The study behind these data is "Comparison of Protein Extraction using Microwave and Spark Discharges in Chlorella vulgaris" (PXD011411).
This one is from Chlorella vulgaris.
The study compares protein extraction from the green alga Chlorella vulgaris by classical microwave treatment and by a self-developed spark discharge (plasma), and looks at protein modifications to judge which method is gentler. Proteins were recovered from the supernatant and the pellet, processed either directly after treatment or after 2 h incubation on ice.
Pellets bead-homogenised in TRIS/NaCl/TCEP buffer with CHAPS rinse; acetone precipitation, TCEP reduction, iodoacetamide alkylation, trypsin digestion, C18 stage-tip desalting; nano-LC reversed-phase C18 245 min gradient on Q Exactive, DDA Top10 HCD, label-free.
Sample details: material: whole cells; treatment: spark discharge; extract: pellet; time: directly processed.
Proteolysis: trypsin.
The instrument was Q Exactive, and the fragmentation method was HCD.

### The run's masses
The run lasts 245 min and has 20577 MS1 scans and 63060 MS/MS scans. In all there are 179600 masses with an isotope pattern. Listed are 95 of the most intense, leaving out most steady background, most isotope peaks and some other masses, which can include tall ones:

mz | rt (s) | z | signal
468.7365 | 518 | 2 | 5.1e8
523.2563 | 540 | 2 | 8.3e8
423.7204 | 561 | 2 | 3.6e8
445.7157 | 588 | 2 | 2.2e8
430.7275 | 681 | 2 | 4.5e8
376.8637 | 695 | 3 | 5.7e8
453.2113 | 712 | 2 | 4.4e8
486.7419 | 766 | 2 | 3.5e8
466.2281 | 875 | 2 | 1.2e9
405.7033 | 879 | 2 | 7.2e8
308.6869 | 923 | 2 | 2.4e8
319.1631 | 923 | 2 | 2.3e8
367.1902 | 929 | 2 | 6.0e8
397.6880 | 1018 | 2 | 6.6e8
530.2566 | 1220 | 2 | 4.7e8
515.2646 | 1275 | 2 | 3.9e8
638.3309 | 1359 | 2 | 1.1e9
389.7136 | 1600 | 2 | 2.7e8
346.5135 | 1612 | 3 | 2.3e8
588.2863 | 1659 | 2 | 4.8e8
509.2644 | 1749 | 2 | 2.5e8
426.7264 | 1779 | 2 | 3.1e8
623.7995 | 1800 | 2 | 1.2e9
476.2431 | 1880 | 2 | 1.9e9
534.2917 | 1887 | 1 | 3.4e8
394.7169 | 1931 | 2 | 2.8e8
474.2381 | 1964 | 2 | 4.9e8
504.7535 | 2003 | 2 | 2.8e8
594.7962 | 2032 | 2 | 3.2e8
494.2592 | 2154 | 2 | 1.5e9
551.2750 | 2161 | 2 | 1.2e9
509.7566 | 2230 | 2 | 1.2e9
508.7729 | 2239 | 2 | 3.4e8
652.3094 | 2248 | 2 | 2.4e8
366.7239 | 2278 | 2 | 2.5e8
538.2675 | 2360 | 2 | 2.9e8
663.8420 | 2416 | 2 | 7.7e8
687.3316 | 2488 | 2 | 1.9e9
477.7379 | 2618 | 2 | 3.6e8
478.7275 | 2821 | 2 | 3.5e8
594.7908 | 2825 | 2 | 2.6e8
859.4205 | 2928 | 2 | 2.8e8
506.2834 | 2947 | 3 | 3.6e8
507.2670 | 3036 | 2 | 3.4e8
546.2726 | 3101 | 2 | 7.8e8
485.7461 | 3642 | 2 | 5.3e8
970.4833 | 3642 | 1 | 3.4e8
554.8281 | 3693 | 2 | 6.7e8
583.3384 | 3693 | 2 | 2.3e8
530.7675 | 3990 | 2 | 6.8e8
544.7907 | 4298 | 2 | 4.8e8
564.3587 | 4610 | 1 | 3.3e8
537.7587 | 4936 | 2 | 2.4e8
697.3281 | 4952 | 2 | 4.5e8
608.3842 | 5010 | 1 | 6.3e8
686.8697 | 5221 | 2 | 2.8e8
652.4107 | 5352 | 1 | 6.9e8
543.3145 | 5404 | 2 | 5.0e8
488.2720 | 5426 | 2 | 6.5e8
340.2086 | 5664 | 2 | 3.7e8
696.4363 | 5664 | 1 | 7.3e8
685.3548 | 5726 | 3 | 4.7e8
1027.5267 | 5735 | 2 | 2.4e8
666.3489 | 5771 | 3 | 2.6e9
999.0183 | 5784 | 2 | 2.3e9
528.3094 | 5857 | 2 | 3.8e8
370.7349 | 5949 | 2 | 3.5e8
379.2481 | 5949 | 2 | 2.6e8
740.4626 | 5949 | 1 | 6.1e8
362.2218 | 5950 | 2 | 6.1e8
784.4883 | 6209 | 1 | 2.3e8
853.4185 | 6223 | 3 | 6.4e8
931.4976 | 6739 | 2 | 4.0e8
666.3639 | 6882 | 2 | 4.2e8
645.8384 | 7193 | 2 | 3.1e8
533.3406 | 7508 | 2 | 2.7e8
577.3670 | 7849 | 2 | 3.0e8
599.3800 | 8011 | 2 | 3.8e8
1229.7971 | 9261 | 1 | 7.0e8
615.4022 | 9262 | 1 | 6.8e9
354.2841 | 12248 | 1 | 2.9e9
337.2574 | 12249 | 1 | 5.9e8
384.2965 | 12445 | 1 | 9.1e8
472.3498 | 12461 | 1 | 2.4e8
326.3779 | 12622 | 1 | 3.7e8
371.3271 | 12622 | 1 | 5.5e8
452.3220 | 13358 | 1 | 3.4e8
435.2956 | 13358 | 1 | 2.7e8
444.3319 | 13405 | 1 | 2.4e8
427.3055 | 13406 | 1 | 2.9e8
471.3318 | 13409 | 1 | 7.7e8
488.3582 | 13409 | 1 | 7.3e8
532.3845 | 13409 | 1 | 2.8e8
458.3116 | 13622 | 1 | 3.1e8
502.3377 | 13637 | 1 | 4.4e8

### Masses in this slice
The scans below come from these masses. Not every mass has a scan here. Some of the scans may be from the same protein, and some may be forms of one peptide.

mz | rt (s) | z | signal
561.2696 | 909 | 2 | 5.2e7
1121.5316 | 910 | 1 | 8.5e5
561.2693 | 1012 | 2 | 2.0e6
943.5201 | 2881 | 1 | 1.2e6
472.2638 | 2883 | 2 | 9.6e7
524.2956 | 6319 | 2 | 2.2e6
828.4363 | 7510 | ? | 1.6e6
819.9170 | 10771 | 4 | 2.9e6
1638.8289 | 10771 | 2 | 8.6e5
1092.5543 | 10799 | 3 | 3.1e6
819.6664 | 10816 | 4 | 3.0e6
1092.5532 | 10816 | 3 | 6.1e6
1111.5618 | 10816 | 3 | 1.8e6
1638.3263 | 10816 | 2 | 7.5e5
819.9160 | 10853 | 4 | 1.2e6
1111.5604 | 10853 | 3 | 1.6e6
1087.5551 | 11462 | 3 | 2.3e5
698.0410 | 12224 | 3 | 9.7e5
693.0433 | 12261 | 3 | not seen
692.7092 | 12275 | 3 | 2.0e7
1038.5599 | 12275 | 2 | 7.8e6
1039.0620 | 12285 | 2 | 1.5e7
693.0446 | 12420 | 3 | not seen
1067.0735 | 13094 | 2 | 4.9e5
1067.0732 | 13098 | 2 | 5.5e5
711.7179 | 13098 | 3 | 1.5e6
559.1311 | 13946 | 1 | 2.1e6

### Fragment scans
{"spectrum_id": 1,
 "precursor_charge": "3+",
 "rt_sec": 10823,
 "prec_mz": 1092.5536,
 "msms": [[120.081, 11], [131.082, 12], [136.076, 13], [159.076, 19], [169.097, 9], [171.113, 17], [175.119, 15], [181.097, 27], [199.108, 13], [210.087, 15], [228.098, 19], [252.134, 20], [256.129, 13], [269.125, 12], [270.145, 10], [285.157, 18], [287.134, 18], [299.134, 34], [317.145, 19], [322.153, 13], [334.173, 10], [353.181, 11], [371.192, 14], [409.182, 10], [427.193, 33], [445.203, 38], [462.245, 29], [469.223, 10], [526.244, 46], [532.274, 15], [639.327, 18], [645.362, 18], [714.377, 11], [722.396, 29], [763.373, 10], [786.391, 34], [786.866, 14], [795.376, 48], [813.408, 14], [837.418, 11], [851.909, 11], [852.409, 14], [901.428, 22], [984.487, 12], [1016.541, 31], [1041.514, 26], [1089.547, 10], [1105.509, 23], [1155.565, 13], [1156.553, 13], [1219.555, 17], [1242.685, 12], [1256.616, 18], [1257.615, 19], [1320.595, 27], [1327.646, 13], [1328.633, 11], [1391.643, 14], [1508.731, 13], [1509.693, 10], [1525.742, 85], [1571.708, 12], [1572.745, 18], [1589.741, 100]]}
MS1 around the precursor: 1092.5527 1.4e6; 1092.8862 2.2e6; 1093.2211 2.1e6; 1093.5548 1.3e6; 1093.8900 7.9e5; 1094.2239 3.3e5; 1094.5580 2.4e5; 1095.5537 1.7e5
Possible sequences:
- GTSAQPASLYLSLNGLLPTATNGFDFLGFM(ox)R, probability 99%
Peak labels: y(1) at 175.119, y(2) at 322.153, y(3) at 469.223, y(4) at 526.244, y(5) at 639.327, y(6) at 786.391, y(7) at 901.428, y(9) at 1105.509, y(10) at 1219.555, y(11) at 1320.595, y(12) at 1391.643, y(14) at 1589.741, y(14)++ at 795.376, y(15)++ at 851.909, b(2) at 159.076, b(4) at 317.145, b(5) at 445.203, b(9) at 813.408, b(11) at 1089.547, y(4)-CH4SO at 462.245, y(6)-CH4SO at 722.396, y(8)-CH4SO at 984.487, y(12)-CH4SO at 1327.646, y(14)-CH4SO at 1525.742, y(14)-CH4SO++ at 763.373, y(14)-NH3++ at 786.866, y(19)-H2O++ at 1041.514, b(3)-H2O at 228.098, b(4)-H2O at 299.134, b(5)-H2O at 427.193, a(2) at 131.082, internal PA at 169.097, internal GL at 171.113, internal PT-H2O at 181.097, internal PT at 199.108, internal PTA-H2O at 252.134, internal PAS at 256.129, internal SAQ-H2O at 269.125, internal PTA at 270.145, internal LNG at 285.157, internal SAQ at 287.134, internal PTAT at 371.192, internal PASLY at 532.274, internal PASLYL at 645.362, F immonium at 120.081, Y immonium at 136.076, y(15)++ M+1 at 852.409

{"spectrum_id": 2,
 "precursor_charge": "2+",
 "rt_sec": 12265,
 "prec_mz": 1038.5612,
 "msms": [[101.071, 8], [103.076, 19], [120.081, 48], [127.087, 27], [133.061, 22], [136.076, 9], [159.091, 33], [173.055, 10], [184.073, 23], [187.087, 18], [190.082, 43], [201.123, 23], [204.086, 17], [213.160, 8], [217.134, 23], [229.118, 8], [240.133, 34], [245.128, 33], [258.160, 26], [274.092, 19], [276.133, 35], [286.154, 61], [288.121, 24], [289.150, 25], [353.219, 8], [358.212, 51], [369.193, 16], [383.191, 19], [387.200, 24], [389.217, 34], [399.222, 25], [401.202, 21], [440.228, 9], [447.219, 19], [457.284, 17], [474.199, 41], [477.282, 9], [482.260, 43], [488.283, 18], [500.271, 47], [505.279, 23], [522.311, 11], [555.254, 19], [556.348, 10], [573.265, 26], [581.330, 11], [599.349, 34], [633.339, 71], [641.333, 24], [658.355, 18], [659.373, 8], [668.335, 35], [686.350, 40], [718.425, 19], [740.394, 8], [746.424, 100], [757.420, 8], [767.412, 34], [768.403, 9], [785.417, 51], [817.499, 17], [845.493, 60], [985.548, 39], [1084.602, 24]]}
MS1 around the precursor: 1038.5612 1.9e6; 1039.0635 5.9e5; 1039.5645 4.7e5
Possible sequences:
- VWTADLVPFLFQLVGTVGN, probability 99%
Peak labels: y(1) at 133.061, y(2) at 190.082, y(3) at 289.150, y(5) at 447.219, y(7) at 659.373, b(2) at 286.154, b(3) at 387.200, b(5) at 573.265, b(6) at 686.350, b(7) at 785.417, y(2)-NH3 at 173.055, b(3)-H2O at 369.193, b(4)-H2O at 440.228, b(5)-H2O at 555.254, b(6)-H2O at 668.335, b(7)-H2O at 767.412, a(2) at 258.160, a(6) at 658.355, a(7) at 757.420, internal PFL at 358.212, internal LFQ at 389.217, internal ADLV at 399.222, internal TADL at 401.202, internal WTAD at 474.199, internal FQLV at 488.283, internal PFLF at 505.279, internal PFLFQ at 633.339, internal PFLFQL at 746.424, Q immonium at 101.071, F immonium at 120.081, W immonium at 159.091

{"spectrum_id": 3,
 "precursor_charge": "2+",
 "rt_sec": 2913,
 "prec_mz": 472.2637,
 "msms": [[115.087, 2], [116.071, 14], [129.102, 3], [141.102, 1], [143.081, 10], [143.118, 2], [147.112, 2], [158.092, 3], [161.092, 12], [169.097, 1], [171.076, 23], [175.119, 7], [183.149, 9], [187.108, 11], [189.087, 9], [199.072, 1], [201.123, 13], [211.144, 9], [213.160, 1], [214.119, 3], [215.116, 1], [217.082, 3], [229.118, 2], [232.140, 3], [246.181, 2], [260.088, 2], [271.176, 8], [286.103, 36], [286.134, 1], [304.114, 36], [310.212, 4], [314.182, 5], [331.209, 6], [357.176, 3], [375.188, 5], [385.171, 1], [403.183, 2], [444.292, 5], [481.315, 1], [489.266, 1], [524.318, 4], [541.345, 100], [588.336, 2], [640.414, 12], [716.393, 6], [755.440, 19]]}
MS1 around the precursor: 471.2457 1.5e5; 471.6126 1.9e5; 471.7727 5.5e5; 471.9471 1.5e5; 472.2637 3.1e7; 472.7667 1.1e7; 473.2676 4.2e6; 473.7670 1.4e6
Possible sequences:
- STDVPIVGR, probability 99%
Peak labels: y(1) at 175.119, y(2) at 232.140, y(3) at 331.209, y(4) at 444.292, y(5) at 541.345, y(5)++ at 271.176, y(6) at 640.414, y(7) at 755.440, b(2) at 189.087, b(3) at 304.114, b(4) at 403.183, y(1)-NH3 at 158.092, y(2)-NH3 at 215.116, y(3)-NH3 at 314.182, y(5)-NH3 at 524.318, b(2)-H2O at 171.076, b(3)-H2O at 286.103, b(4)-H2O at 385.171, a(2) at 161.092, a(4) at 375.188, internal PI-CO at 183.149, internal TD-H2O at 199.072, internal PI at 211.144, internal IV at 213.160, internal TD at 217.082, internal VPI at 310.212

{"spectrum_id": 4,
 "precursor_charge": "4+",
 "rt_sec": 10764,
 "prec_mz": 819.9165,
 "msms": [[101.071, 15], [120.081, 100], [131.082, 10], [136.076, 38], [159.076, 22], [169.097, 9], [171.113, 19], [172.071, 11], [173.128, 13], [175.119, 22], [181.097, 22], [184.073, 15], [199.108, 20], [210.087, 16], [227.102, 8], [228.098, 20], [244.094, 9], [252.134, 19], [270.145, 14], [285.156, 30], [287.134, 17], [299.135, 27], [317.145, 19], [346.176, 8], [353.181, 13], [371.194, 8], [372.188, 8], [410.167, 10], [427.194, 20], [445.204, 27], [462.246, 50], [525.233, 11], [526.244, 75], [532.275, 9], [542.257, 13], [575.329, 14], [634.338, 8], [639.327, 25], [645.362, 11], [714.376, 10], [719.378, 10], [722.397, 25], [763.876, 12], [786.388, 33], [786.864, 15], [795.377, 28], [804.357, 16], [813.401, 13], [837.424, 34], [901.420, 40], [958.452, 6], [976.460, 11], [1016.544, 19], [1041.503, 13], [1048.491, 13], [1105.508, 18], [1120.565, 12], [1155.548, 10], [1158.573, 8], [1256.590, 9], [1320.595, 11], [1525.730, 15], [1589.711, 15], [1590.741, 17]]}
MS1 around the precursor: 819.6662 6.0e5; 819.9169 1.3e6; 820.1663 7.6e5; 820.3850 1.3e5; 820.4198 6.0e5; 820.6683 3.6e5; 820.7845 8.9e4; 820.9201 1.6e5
Possible sequences:
- GTSAQPASLYLSLNGLLPTATNGFDFLGFM(ox)R selected as M+1, probability 90%
- GTSAQPASLYLSLN(deam)GLLPTATNGFDFLGFM(ox)R, probability 10%
Deamidation and a 13C precursor both add about 1 Da.
Peak labels (top candidate): y(1) at 175.119, y(4) at 526.244, y(5) at 639.327, y(6) at 786.388, y(7) at 901.420, y(8) at 1048.491, y(9) at 1105.508, y(11) at 1320.595, y(14)++ at 795.377, b(2) at 159.076, b(4) at 317.145, b(5) at 445.204, b(6) at 542.257, b(9) at 813.401, b(10) at 976.460, y(4)-CH4SO at 462.246, y(5)-CH4SO at 575.329, y(6)-CH4SO at 722.397, y(7)-CH4SO at 837.424, y(10)-CH4SO at 1155.548, y(14)-NH3++ at 786.864, b(3)-H2O at 228.098, b(4)-H2O at 299.135, b(5)-H2O at 427.194, b(6)-NH3 at 525.233, b(10)-H2O at 958.452, b(12)-H2O at 1158.573, a(2) at 131.082, internal PA at 169.097, internal GL at 171.113, internal NG at 172.071, internal PT-H2O at 181.097, internal PT at 199.108, internal PTA-H2O at 252.134, internal PTA at 270.145, internal LNG at 285.156, internal SAQ at 287.134, internal PTAT at 371.194, internal SLNG at 372.188, internal FDF at 410.167, internal PASLY at 532.275, internal PASLYL at 645.362, Q immonium at 101.071, F immonium at 120.081, Y immonium at 136.076

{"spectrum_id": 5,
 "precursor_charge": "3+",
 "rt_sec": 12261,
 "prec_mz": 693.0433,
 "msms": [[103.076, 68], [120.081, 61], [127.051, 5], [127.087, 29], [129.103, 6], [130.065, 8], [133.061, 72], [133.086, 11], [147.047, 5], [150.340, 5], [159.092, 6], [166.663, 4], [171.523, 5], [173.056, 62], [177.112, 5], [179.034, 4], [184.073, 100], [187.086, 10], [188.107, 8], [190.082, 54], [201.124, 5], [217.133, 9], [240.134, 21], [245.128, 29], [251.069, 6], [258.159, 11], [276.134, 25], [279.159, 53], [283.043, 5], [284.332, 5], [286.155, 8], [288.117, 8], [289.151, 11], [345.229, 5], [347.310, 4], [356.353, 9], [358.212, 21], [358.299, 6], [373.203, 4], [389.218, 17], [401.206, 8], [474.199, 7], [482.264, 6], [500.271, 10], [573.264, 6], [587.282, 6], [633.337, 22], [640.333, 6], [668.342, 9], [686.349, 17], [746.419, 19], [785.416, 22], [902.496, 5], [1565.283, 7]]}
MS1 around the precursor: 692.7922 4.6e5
Possible sequences:
- VWTADLVPFLFQLVGTVGN selected as M+1, probability 90%
Peak labels: y(1) at 133.061, y(2) at 190.082, y(3) at 289.151, b(2) at 286.155, b(5) at 573.264, b(6) at 686.349, b(7) at 785.416, y(2)-NH3 at 173.056, b(6)-H2O at 668.342, a(2) at 258.159, internal TAD at 288.117, internal PFL at 358.212, internal LFQ at 389.218, internal TADL at 401.206, internal WTAD at 474.199, internal PFLFQ at 633.337, internal PFLFQL at 746.419, F immonium at 120.081, W immonium at 159.092

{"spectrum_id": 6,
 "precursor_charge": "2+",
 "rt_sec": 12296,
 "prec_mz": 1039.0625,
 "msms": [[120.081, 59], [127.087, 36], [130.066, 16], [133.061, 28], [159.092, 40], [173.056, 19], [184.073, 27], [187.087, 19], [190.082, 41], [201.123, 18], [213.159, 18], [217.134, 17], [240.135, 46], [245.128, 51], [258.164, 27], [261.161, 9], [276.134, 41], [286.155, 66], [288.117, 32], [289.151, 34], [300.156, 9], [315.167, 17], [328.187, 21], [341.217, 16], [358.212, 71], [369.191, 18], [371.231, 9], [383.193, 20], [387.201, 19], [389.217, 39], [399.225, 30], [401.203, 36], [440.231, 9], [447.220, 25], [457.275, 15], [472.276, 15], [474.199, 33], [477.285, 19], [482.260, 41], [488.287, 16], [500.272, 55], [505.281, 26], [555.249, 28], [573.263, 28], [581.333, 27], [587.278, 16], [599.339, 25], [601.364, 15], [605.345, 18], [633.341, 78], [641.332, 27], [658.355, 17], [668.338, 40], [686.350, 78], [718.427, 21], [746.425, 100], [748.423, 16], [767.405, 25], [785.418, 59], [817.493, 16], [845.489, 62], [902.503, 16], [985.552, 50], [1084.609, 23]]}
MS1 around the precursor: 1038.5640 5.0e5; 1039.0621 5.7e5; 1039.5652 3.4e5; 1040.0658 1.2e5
Possible sequences:
- VWTADLVPFLFQLVGTVGN selected as M+1, probability 98%
Peak labels: y(1) at 133.061, y(2) at 190.082, y(3) at 289.151, y(5) at 447.220, b(2) at 286.155, b(3) at 387.201, b(5) at 573.263, b(6) at 686.350, b(7) at 785.418, y(2)-NH3 at 173.056, b(3)-H2O at 369.191, b(4)-H2O at 440.231, b(6)-H2O at 668.338, b(7)-H2O at 767.405, a(6) at 658.355, internal TAD at 288.117, internal ADL at 300.156, internal GTVG at 315.167, internal DLV at 328.187, internal QLV at 341.217, internal PFL at 358.212, internal LVGT at 371.231, internal LFQ at 389.217, internal ADLV at 399.225, internal TADL at 401.203, internal WTAD at 474.199, internal FQLV at 488.287, internal PFLF at 505.281, internal PFLFQ at 633.341, internal PFLFQL at 746.425, F immonium at 120.081, W immonium at 159.092

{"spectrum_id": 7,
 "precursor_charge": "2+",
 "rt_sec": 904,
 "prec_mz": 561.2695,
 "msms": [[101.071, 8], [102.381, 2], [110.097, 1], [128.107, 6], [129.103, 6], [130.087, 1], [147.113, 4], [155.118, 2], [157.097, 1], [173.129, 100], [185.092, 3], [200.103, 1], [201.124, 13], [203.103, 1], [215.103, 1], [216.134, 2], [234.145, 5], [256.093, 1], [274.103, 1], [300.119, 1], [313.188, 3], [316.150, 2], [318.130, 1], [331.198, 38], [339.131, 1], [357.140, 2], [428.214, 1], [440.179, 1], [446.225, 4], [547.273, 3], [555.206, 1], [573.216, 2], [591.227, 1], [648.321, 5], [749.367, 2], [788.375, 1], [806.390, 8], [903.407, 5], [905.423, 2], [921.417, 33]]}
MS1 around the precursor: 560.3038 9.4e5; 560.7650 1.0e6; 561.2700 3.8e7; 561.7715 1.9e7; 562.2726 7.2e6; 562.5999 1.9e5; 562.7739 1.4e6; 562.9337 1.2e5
Possible sequences:
- TVDGTTTDPSK, probability 99%
Peak labels: y(1) at 147.113, y(2) at 234.145, y(3) at 331.198, y(4) at 446.225, y(5) at 547.273, y(6) at 648.321, y(7) at 749.367, y(8) at 806.390, y(9) at 921.417, b(2) at 201.124, b(3) at 316.150, y(1)-H2O at 129.103, y(1)-NH3 at 130.087, y(2)-H2O at 216.134, y(3)-H2O at 313.188, y(4)-H2O at 428.214, y(8)-H2O at 788.375, y(9)-H2O at 903.407, a(2) at 173.129, internal PS-CO at 157.097, internal PS at 185.092, internal TT at 203.103, internal VD at 215.103, internal DGT-H2O at 256.093, internal DGT at 274.103, internal DPS at 300.119, internal TTD at 318.130

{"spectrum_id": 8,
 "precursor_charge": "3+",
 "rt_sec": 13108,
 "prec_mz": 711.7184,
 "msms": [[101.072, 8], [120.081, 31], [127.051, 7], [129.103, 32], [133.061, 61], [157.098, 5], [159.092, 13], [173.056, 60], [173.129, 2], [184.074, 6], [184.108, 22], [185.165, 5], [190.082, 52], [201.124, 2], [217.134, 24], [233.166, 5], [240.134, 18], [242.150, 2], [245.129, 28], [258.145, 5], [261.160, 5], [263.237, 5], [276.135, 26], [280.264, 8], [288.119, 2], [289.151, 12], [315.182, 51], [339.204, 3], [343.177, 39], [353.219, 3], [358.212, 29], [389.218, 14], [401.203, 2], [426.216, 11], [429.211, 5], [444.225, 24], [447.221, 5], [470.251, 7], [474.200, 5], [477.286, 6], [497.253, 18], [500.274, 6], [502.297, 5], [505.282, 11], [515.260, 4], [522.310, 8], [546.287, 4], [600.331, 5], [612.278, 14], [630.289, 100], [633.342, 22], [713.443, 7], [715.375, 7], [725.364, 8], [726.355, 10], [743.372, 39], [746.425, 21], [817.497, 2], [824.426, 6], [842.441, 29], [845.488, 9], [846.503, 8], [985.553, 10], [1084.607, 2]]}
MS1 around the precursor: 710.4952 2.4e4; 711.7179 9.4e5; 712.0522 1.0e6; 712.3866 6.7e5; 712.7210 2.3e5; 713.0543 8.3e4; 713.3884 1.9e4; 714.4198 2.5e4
Against scan 2, this peptide measures about 57.03 Da heavier. The peaks in common include scan 2's y(1), y(2), y(3) and y(5). Shifted by that mass: that scan's b(2) to 343.177, b(3) to 444.225, b(5) to 630.289, b(6) to 743.372, b(7) to 842.441.
Possible sequences:
- (cam)-VWTADLVPFLFQLVGTVGN, probability 90%
Peak labels: y(1) at 133.061, y(2) at 190.082, y(3) at 289.151, y(5) at 447.221, y(6) at 546.287, b(1) at 157.098, b(2) at 343.177, b(3) at 444.225, b(4) at 515.260, b(5) at 630.289, b(6) at 743.372, b(7) at 842.441, y(2)-NH3 at 173.056, y(5)-H2O at 429.211, b(3)-H2O at 426.216, b(4)-H2O at 497.253, b(5)-H2O at 612.278, b(6)-H2O at 725.364, b(7)-H2O at 824.426, a(1) at 129.103, a(2) at 315.182, a(6) at 715.375, internal TV-CO at 173.129, internal TV at 201.124, internal PF-CO at 217.134, internal FL-CO at 233.166, internal VGT-H2O at 240.134, internal QL at 242.150, internal PF at 245.129, internal VGT at 258.145, internal FL at 261.160, internal FQ at 276.135, internal TAD at 288.119, internal PFL at 358.212, internal LFQ at 389.218, internal TADL at 401.203, internal WTAD at 474.200, internal PFLF at 505.282, internal PFLFQ at 633.342, internal PFLFQL at 746.425, Q immonium at 101.072, F immonium at 120.081, W immonium at 159.092

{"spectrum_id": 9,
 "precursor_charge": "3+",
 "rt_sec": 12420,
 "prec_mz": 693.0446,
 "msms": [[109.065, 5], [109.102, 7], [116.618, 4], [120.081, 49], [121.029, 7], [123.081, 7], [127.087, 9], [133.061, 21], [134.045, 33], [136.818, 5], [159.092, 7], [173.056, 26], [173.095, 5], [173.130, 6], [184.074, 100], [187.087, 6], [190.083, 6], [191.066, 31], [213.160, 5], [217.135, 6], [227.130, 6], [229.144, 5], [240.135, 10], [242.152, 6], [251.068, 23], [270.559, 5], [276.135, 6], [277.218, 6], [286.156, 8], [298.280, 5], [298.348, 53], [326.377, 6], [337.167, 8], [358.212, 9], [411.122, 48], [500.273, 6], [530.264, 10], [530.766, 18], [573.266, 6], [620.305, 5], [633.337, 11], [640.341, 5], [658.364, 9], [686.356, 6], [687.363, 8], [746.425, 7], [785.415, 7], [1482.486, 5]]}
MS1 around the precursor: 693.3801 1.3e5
Possible sequences:
- VWTADLVPFLFQLVGTVGN selected as M+1, probability 90%
Peak labels: y(1) at 133.061, y(2) at 190.083, b(2) at 286.156, b(5) at 573.266, b(6) at 686.356, b(7) at 785.415, y(2)-NH3 at 173.056, internal PFL at 358.212, internal PFLFQL at 746.425, F immonium at 120.081, W immonium at 159.092, b(6) M+1 at 687.363

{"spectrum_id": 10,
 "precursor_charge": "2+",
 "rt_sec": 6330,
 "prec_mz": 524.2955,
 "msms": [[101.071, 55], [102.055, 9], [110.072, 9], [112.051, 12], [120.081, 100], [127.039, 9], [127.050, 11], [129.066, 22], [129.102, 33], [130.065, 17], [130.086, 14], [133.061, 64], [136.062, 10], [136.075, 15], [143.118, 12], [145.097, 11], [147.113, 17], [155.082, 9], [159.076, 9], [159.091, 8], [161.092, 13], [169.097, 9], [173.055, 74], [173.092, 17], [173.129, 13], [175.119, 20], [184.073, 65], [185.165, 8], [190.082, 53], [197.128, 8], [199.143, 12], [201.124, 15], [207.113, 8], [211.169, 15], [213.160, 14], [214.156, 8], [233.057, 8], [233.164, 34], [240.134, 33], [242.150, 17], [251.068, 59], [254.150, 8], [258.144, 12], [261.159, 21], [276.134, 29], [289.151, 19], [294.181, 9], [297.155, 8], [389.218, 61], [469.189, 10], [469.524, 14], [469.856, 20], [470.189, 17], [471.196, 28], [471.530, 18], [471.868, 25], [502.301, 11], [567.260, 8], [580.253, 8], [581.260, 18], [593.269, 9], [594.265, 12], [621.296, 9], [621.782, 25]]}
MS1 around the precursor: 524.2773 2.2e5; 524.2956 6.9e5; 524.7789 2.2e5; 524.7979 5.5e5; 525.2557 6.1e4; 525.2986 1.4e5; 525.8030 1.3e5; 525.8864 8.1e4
Compared with scan 2, the neutral mass is about 1028.53 Da lighter. The peaks in common include scan 2's y(1), y(2) and y(3).
Possible sequences:
- LFQLVGTVGN, probability 99%
Peak labels: y(1) at 133.061, y(2) at 190.082, y(3) at 289.151, b(2) at 261.159, b(3) at 389.218, b(4) at 502.301, y(2)-NH3 at 173.055, a(2) at 233.164, internal VGT-H2O at 240.134, internal VGT at 258.144, Q immonium at 101.071, F immonium at 120.081

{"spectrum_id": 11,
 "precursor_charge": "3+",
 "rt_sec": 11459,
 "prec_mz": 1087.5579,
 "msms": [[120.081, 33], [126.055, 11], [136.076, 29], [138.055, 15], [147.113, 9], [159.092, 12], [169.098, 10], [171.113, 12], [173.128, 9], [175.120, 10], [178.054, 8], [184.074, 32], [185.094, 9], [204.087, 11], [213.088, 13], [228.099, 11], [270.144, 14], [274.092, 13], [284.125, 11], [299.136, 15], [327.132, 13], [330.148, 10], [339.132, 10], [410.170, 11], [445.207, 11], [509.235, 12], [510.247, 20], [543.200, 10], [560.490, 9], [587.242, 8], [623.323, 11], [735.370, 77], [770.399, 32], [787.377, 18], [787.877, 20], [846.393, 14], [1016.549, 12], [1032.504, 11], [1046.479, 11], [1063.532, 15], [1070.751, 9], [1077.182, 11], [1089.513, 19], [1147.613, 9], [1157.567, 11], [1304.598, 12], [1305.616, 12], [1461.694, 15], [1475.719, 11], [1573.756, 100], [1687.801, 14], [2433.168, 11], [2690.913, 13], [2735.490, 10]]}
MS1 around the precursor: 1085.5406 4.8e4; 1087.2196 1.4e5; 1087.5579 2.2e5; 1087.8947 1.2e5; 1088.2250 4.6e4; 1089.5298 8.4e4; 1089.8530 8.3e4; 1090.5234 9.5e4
Possible sequences:
- GTSAQPASLYLSLNGLLPTATNGFDFLGFMR selected as M+1, probability 80%
- GTSAQPASLYLSLN(deam)GLLPTATNGFDFLGFMR, probability 10%
Deamidation and a 13C precursor both add about 1 Da.
Peak labels (top candidate): y(1) at 175.120, y(4) at 510.247, y(5) at 623.323, y(6) at 770.399, y(8) at 1032.504, y(9) at 1089.513, y(11) at 1304.598, y(14) at 1573.756, y(14)++ at 787.377, b(5) at 445.207, b(3)-H2O at 228.099, b(4)-H2O at 299.136, internal PTA at 270.144, internal FDF at 410.170, F immonium at 120.081, Y immonium at 136.076, y(14)++ M+1 at 787.877

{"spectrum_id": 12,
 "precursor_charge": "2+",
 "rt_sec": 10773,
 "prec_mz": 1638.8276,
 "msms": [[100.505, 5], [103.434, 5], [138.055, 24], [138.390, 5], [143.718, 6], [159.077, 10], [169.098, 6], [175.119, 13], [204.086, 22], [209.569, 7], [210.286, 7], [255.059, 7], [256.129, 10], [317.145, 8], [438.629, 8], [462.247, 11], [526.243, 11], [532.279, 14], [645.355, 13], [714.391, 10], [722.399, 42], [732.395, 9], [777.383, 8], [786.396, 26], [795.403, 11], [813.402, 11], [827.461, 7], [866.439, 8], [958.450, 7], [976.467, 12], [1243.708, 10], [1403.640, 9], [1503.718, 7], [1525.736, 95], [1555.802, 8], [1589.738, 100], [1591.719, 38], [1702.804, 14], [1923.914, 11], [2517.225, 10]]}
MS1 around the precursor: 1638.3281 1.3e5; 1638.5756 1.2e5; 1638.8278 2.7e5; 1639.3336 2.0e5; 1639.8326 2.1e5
Possible sequences:
- GTSAQPASLYLSLNGLLPTATNGFDFLGFM(ox)R selected as M+1, probability 90%
Peak labels: y(1) at 175.119, y(4) at 526.243, y(6) at 786.396, y(14) at 1589.738, y(15) at 1702.804, b(2) at 159.077, b(4) at 317.145, b(9) at 813.402, b(10) at 976.467, y(4)-CH4SO at 462.247, y(6)-CH4SO at 722.399, y(14)-CH4SO at 1525.736, b(9)-H2O at 795.403, b(10)-H2O at 958.450, b(16)-H2O at 1555.802, internal PAS at 256.129, internal PASLY at 532.279, internal PASLYL at 645.355

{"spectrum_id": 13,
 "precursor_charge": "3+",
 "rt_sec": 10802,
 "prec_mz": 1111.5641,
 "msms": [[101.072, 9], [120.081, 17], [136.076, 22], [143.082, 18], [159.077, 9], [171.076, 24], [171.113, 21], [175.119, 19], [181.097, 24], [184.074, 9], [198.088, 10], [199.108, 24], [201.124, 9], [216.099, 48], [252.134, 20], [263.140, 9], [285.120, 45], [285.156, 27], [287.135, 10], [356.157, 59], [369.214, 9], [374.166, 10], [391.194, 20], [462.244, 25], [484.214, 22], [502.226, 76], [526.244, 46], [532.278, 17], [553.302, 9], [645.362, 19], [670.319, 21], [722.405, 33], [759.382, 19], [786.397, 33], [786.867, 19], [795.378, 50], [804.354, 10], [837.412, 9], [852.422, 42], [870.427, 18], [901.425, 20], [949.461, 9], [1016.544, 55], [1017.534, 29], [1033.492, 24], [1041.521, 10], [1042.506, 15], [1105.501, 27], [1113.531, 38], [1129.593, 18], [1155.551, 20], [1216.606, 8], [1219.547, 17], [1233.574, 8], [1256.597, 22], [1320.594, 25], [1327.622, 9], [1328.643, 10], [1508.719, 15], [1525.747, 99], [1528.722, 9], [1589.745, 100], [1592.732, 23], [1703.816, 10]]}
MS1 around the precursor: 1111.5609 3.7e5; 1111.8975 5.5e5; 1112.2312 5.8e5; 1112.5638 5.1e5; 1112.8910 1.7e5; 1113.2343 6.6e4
Possible sequences:
- (cam)-GTSAQPASLYLSLNGLLPTATNGFDFLGFM(ox)R, probability 40%
Peak labels: y(1) at 175.119, y(4) at 526.244, y(6) at 786.397, y(7) at 901.425, y(9) at 1105.501, y(10) at 1219.547, y(11) at 1320.594, y(14) at 1589.745, y(14)++ at 795.378, b(2) at 216.099, b(4) at 374.166, b(5) at 502.226, b(7) at 670.319, b(9) at 870.427, b(10) at 1033.492, y(4)-CH4SO at 462.244, y(10)-CH4SO at 1155.551, y(14)-CH4SO at 1525.747, y(14)-NH3++ at 786.867, y(19)-H2O++ at 1041.521, b(2)-H2O at 198.088, b(3)-H2O at 285.120, b(4)-H2O at 356.157, b(5)-H2O at 484.214, b(9)-H2O at 852.422, b(12)-NH3 at 1216.606, internal SA at 159.077, internal GL at 171.113, internal PT-H2O at 181.097, internal PT at 199.108, internal SL at 201.124, internal LNG at 285.156, internal SAQ at 287.135, internal PASL at 369.214, internal PASLY at 532.278, internal PASLYL at 645.362, Q immonium at 101.072, F immonium at 120.081, Y immonium at 136.076

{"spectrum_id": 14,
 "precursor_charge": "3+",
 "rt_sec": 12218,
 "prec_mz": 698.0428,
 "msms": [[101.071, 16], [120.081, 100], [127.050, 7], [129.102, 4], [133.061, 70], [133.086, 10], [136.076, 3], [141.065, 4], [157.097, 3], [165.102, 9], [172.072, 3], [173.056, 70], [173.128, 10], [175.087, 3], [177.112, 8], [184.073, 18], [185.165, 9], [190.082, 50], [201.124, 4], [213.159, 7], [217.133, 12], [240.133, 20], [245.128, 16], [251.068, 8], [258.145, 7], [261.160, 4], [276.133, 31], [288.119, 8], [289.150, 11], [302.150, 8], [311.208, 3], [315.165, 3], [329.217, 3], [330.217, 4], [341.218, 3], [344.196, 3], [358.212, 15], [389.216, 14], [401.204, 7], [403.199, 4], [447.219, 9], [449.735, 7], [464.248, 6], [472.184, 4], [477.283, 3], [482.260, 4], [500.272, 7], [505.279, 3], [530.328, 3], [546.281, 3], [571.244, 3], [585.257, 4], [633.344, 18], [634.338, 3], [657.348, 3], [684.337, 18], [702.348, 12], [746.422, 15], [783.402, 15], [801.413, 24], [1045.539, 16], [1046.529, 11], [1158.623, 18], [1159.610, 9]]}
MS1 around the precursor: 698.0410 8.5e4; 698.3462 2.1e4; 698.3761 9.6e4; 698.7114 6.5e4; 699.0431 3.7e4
Against scan 2, this peptide measures about 16.00 Da heavier. The peaks in common include scan 2's y(1), y(2), y(3) and y(5). Moved by the same mass: that scan's b(2) to 302.150, b(3) to 403.199, b(6) to 702.348, b(7) to 801.413.
Possible sequences:
- VW(ox)TADLVPFLFQLVGTVGN, probability 75%
Peak labels: y(1) at 133.061, y(2) at 190.082, y(3) at 289.150, y(5) at 447.219, y(6) at 546.281, b(2) at 302.150, b(3) at 403.199, b(6) at 702.348, b(7) at 801.413, b(9) at 1045.539, b(10) at 1158.623, y(2)-H2O at 172.072, y(2)-NH3 at 173.056, b(5)-H2O at 571.244, b(6)-H2O at 684.337, b(7)-H2O at 783.402, internal VG-CO at 129.102, internal VG at 157.097, internal TV-CO at 173.128, internal LV-CO at 185.165, internal TV at 201.124, internal LV at 213.159, internal PF-CO at 217.133, internal VGT-H2O at 240.133, internal PF at 245.128, internal VGT at 258.145, internal FL at 261.160, internal FQ at 276.133, internal TAD at 288.119, internal GTVG at 315.165, internal QLV at 341.218, internal VPF at 344.196, internal PFL at 358.212, internal LFQ at 389.216, internal TADL at 401.204, internal PFLF at 505.279, internal PFLFQ at 633.344, internal PFLFQL at 746.422, Q immonium at 101.071, F immonium at 120.081

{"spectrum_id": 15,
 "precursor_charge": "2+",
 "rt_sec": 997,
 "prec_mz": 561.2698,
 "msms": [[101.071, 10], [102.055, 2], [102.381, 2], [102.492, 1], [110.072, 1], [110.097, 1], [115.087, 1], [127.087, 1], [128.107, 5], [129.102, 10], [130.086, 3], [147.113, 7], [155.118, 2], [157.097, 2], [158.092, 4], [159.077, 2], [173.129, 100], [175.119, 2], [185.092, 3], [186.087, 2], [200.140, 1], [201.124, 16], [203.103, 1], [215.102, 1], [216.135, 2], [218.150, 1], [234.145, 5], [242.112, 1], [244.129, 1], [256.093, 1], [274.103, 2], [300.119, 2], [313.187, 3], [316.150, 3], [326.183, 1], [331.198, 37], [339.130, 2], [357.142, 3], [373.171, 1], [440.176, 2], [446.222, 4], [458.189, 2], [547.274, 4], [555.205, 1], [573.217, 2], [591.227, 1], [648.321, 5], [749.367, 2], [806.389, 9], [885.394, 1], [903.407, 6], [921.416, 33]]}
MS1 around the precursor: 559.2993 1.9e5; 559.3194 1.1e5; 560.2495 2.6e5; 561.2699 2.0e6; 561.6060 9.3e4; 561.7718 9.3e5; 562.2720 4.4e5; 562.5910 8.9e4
Same precursor as scan 7, but 2 min later. The peaks in common include scan 7's y(2), y(3), y(4), y(5), y(6), y(7), y(8) and y(9).
Possible sequences:
- TVDGTTTDPSK, probability 99%
Peak labels: y(1) at 147.113, y(2) at 234.145, y(3) at 331.198, y(4) at 446.222, y(5) at 547.274, y(6) at 648.321, y(7) at 749.367, y(8) at 806.389, y(9) at 921.416, b(2) at 201.124, b(3) at 316.150, b(4) at 373.171, y(1)-H2O at 129.102, y(1)-NH3 at 130.086, y(2)-H2O at 216.135, y(3)-H2O at 313.187, y(9)-H2O at 903.407, a(2) at 173.129, internal PS-CO at 157.097, internal GT at 159.077, internal PS at 185.092, internal TT at 203.103, internal VD at 215.102, internal DGT-H2O at 256.093, internal DGT at 274.103, internal DPS at 300.119

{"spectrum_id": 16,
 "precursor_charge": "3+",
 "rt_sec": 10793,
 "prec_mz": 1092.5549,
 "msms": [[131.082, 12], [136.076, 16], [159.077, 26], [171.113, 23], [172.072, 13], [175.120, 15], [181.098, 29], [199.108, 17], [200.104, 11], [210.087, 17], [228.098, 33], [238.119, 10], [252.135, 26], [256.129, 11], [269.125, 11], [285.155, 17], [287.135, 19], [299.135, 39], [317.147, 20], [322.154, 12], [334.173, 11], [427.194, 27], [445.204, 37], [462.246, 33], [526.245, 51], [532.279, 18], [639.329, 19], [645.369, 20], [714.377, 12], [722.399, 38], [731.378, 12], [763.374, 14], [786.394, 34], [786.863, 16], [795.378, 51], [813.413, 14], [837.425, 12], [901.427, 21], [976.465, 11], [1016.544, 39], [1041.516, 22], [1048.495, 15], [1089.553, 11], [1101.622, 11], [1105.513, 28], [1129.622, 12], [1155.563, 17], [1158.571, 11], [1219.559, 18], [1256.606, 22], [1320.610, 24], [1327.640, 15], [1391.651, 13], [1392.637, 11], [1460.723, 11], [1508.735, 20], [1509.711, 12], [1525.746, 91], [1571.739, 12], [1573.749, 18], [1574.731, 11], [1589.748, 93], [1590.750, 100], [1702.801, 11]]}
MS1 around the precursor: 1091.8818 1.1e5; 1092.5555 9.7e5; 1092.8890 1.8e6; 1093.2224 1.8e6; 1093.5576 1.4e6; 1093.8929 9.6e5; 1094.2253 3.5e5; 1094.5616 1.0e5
Same precursor as scan 1. The peaks in common include scan 1's y(6), y(7), y(9), y(10), y(11), y(12), y(14) and y(14)++.
Possible sequences:
- GTSAQPASLYLSLNGLLPTATNGFDFLGFM(ox)R, probability 99%
Peak labels: y(1) at 175.120, y(2) at 322.154, y(4) at 526.245, y(5) at 639.329, y(6) at 786.394, y(7) at 901.427, y(8) at 1048.495, y(9) at 1105.513, y(10) at 1219.559, y(11) at 1320.610, y(12) at 1391.651, y(14) at 1589.748, y(14)++ at 795.378, b(2) at 159.077, b(4) at 317.147, b(5) at 445.204, b(9) at 813.413, b(10) at 976.465, b(11) at 1089.553, b(15) at 1460.723, y(4)-CH4SO at 462.246, y(6)-CH4SO at 722.399, y(7)-CH4SO at 837.425, y(10)-CH4SO at 1155.563, y(11)-CH4SO at 1256.606, y(12)-CH4SO at 1327.640, y(14)-CH4SO at 1525.746, y(14)-H2O at 1571.739, y(14)-CH4SO++ at 763.374, y(14)-NH3++ at 786.863, y(19)-H2O++ at 1041.516, b(3)-H2O at 228.098, b(4)-H2O at 299.135, b(5)-H2O at 427.194, b(12)-H2O at 1158.571, a(2) at 131.082, internal GL at 171.113, internal NG at 172.072, internal PT-H2O at 181.098, internal PT at 199.108, internal AQ at 200.104, internal PAS-H2O at 238.119, internal PAS at 256.129, internal SAQ-H2O at 269.125, internal LNG at 285.155, internal SAQ at 287.135, internal PASLY at 532.279, Y immonium at 136.076, y(14) M+1 at 1590.750

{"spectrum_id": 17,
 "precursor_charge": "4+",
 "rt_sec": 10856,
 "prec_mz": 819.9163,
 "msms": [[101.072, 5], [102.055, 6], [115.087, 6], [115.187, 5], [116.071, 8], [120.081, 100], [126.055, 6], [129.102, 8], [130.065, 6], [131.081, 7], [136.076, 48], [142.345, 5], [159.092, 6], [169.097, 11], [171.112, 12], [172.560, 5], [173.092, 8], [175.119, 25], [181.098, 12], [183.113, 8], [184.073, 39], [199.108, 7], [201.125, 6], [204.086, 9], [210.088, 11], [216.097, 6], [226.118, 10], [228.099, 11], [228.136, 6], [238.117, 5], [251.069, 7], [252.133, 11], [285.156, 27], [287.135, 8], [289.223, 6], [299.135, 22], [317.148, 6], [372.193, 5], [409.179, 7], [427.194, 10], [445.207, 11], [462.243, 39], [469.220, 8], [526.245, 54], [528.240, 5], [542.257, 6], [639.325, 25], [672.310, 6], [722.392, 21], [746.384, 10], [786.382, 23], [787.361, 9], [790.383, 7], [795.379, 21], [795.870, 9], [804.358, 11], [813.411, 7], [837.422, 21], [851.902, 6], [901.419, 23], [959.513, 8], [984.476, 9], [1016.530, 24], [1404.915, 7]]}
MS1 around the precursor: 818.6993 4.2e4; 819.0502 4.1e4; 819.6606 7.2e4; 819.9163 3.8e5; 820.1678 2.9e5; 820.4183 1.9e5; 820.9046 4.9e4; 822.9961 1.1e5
Possible sequences:
- GTSAQPASLYLSLNGLLPTATNGFDFLGFM(ox)R selected as M+1, probability 80%
- GTSAQPASLYLSLN(deam)GLLPTATNGFDFLGFM(ox)R, probability 10%
Deamidation and a 13C precursor both add about 1 Da.
Peak labels (top candidate): y(1) at 175.119, y(3) at 469.220, y(4) at 526.245, y(5) at 639.325, y(6) at 786.382, y(7) at 901.419, y(14)++ at 795.379, y(15)++ at 851.902, b(4) at 317.148, b(5) at 445.207, b(6) at 542.257, b(9) at 813.411, y(4)-CH4SO at 462.243, y(7)-CH4SO at 837.422, b(3)-H2O at 228.099, b(4)-H2O at 299.135, b(5)-H2O at 427.194, a(2) at 131.081, internal PA at 169.097, internal GL at 171.112, internal TA at 173.092, internal PT-H2O at 181.098, internal SL-H2O at 183.113, internal PT at 199.108, internal SL at 201.125, internal TN at 216.097, internal QP at 226.118, internal LN at 228.136, internal LNG at 285.156, internal SAQ at 287.135, Q immonium at 101.072, F immonium at 120.081, Y immonium at 136.076

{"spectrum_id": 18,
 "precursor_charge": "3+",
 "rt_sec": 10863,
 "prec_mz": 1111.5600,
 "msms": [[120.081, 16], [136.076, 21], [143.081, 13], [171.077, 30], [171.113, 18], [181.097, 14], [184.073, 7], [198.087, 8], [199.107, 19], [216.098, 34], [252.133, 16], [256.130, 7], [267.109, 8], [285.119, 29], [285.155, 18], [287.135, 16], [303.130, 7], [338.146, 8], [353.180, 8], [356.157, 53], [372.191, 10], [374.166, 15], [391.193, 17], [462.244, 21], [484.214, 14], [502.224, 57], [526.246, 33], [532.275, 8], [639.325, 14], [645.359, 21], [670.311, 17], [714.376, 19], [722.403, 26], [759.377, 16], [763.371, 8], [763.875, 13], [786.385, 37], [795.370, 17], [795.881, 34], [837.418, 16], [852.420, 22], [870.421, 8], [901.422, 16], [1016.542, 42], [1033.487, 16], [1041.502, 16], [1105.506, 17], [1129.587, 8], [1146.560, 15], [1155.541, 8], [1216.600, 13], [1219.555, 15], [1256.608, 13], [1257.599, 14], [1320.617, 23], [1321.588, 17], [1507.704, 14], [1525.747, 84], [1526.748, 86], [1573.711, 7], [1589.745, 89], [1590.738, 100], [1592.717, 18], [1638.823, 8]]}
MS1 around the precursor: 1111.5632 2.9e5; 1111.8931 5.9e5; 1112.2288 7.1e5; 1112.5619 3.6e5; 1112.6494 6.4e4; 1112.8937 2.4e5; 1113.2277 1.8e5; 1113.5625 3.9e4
Relative to scan 16, this peptide measures about 57.02 Da heavier. Shared peaks include that scan's y(5), y(6), y(7), y(9), y(10), y(11), y(14) and y(14)++. Moved by the same mass: that scan's b(2) to 216.098, b(4) to 374.166, b(5) to 502.224, b(9) to 870.421, b(10) to 1033.487.
Possible sequences:
- (cam)-GTSAQPASLYLSLNGLLPTATNGFDFLGFM(ox)R, probability 75%
Peak labels: y(4) at 526.246, y(5) at 639.325, y(6) at 786.385, y(7) at 901.422, y(9) at 1105.506, y(10) at 1219.555, y(11) at 1320.617, y(14) at 1589.745, y(14)++ at 795.370, b(2) at 216.098, b(3) at 303.130, b(4) at 374.166, b(5) at 502.224, b(7) at 670.311, b(9) at 870.421, b(10) at 1033.487, b(11) at 1146.560, y(4)-CH4SO at 462.244, y(7)-CH4SO at 837.418, y(11)-CH4SO at 1256.608, y(14)-CH4SO at 1525.747, y(14)-CH4SO++ at 763.371, y(15)-CH4SO at 1638.823, b(2)-H2O at 198.087, b(3)-H2O at 285.119, b(4)-H2O at 356.157, b(5)-H2O at 484.214, b(9)-H2O at 852.420, b(12)-NH3 at 1216.600, internal GL at 171.113, internal PT-H2O at 181.097, internal PT at 199.107, internal PAS at 256.130, internal LNG at 285.155, internal SAQ at 287.135, internal PASLY at 532.275, internal PASLYL at 645.359, F immonium at 120.081, Y immonium at 136.076, y(14)-CH4SO++ M+1 at 763.875, y(14)-CH4SO M+1 at 1526.748, y(14) M+1 at 1590.738

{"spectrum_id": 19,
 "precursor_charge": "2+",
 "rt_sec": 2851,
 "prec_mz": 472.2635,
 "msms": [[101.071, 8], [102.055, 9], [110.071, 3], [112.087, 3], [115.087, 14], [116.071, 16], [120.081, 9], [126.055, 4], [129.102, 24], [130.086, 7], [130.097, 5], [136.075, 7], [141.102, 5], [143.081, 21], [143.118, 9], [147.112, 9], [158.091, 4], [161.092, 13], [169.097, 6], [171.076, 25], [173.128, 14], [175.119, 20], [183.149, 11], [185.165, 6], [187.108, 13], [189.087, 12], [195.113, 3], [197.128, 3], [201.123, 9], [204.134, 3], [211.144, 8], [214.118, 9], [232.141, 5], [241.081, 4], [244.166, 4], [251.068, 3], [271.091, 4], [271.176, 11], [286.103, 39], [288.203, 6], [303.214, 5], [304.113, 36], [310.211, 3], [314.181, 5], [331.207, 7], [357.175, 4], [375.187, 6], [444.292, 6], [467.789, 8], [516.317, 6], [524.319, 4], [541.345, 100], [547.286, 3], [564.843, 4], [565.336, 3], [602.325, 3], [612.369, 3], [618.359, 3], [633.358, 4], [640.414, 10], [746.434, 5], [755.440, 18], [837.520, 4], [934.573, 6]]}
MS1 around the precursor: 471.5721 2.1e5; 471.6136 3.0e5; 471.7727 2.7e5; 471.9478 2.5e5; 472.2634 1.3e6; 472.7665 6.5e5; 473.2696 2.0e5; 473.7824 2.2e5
The same precursor as scan 3. The peaks in common include scan 3's y(1), y(2), y(3), y(4), y(5), y(5)++, y(6) and y(7).
Possible sequences:
- STDVPIVGR, probability 99%
Peak labels: y(1) at 175.119, y(2) at 232.141, y(3) at 331.207, y(4) at 444.292, y(5) at 541.345, y(5)++ at 271.176, y(6) at 640.414, y(7) at 755.440, b(2) at 189.087, b(3) at 304.113, y(1)-NH3 at 158.091, y(3)-NH3 at 314.181, y(5)-NH3 at 524.319, b(2)-H2O at 171.076, b(3)-H2O at 286.103, a(2) at 161.092, internal PI-CO at 183.149, internal VP at 197.128, internal PI at 211.144, internal VPI at 310.211, R-NH3 immonium at 112.087

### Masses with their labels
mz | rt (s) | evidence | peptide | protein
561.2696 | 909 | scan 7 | TVDGTTTDPSK | Fibronectin type-III domain-containing protein (A0A9D4TK77)
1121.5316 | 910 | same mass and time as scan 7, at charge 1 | TVDGTTTDPSK | Fibronectin type-III domain-containing protein (A0A9D4TK77)
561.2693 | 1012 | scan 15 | TVDGTTTDPSK | Fibronectin type-III domain-containing protein (A0A9D4TK77)
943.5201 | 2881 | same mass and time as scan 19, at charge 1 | STDVPIVGR | Fibronectin type-III domain-containing protein (A0A9D4TK77)
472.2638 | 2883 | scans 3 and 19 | STDVPIVGR | Fibronectin type-III domain-containing protein (A0A9D4TK77)
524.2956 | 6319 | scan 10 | LFQLVGTVGN | Fibronectin type-III domain-containing protein (A0A9D4TK77)
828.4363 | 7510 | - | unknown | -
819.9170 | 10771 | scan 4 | GTSAQPASLYLSLNGLLPTATNGFDFLGFM(ox)R selected as M+1 | Fibronectin type-III domain-containing protein (A0A9D4TK77)
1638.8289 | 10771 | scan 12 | GTSAQPASLYLSLNGLLPTATNGFDFLGFM(ox)R selected as M+1 | Fibronectin type-III domain-containing protein (A0A9D4TK77)
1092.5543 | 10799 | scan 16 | GTSAQPASLYLSLNGLLPTATNGFDFLGFM(ox)R | Fibronectin type-III domain-containing protein (A0A9D4TK77)
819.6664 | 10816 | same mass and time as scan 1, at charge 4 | GTSAQPASLYLSLNGLLPTATNGFDFLGFM(ox)R | Fibronectin type-III domain-containing protein (A0A9D4TK77)
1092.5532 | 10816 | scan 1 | GTSAQPASLYLSLNGLLPTATNGFDFLGFM(ox)R | Fibronectin type-III domain-containing protein (A0A9D4TK77)
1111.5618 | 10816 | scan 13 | (cam)-GTSAQPASLYLSLNGLLPTATNGFDFLGFM(ox)R (only a guess) | Fibronectin type-III domain-containing protein (A0A9D4TK77), if the peptide is right
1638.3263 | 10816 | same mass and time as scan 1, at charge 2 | GTSAQPASLYLSLNGLLPTATNGFDFLGFM(ox)R | Fibronectin type-III domain-containing protein (A0A9D4TK77)
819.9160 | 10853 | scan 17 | GTSAQPASLYLSLNGLLPTATNGFDFLGFM(ox)R selected as M+1 (uncertain) | Fibronectin type-III domain-containing protein (A0A9D4TK77)
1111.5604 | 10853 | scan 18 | (cam)-GTSAQPASLYLSLNGLLPTATNGFDFLGFM(ox)R (uncertain) | Fibronectin type-III domain-containing protein (A0A9D4TK77), if the peptide is right
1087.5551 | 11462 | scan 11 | GTSAQPASLYLSLNGLLPTATNGFDFLGFMR selected as M+1 (uncertain) | Fibronectin type-III domain-containing protein (A0A9D4TK77)
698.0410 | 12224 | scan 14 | VW(ox)TADLVPFLFQLVGTVGN (uncertain) | Fibronectin type-III domain-containing protein (A0A9D4TK77), if the peptide is right
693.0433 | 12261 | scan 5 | VWTADLVPFLFQLVGTVGN selected as M+1 | Fibronectin type-III domain-containing protein (A0A9D4TK77)
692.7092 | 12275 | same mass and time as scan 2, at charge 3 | VWTADLVPFLFQLVGTVGN | Fibronectin type-III domain-containing protein (A0A9D4TK77)
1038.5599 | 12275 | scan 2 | VWTADLVPFLFQLVGTVGN | Fibronectin type-III domain-containing protein (A0A9D4TK77)
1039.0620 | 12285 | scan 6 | VWTADLVPFLFQLVGTVGN selected as M+1 | Fibronectin type-III domain-containing protein (A0A9D4TK77)
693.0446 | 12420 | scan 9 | VWTADLVPFLFQLVGTVGN selected as M+1 | Fibronectin type-III domain-containing protein (A0A9D4TK77)
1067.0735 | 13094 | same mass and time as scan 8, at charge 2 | (cam)-VWTADLVPFLFQLVGTVGN | Fibronectin type-III domain-containing protein (A0A9D4TK77)
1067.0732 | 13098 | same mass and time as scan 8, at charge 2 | (cam)-VWTADLVPFLFQLVGTVGN | Fibronectin type-III domain-containing protein (A0A9D4TK77)
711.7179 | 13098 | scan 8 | (cam)-VWTADLVPFLFQLVGTVGN | Fibronectin type-III domain-containing protein (A0A9D4TK77)
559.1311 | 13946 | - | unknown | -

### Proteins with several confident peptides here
- Scans 1, 2, 3, 4, 5, 6, 7, 8, 9, 10, 11, 12, 15, 16, 17 and 19: 5 peptides of Fibronectin type-III domain-containing protein (D9Q98_006320, A0A9D4TK77). These scans cover residues 260-270 and 440-498 of its 498 residues. Scans 13, 14 and 18 may belong here too.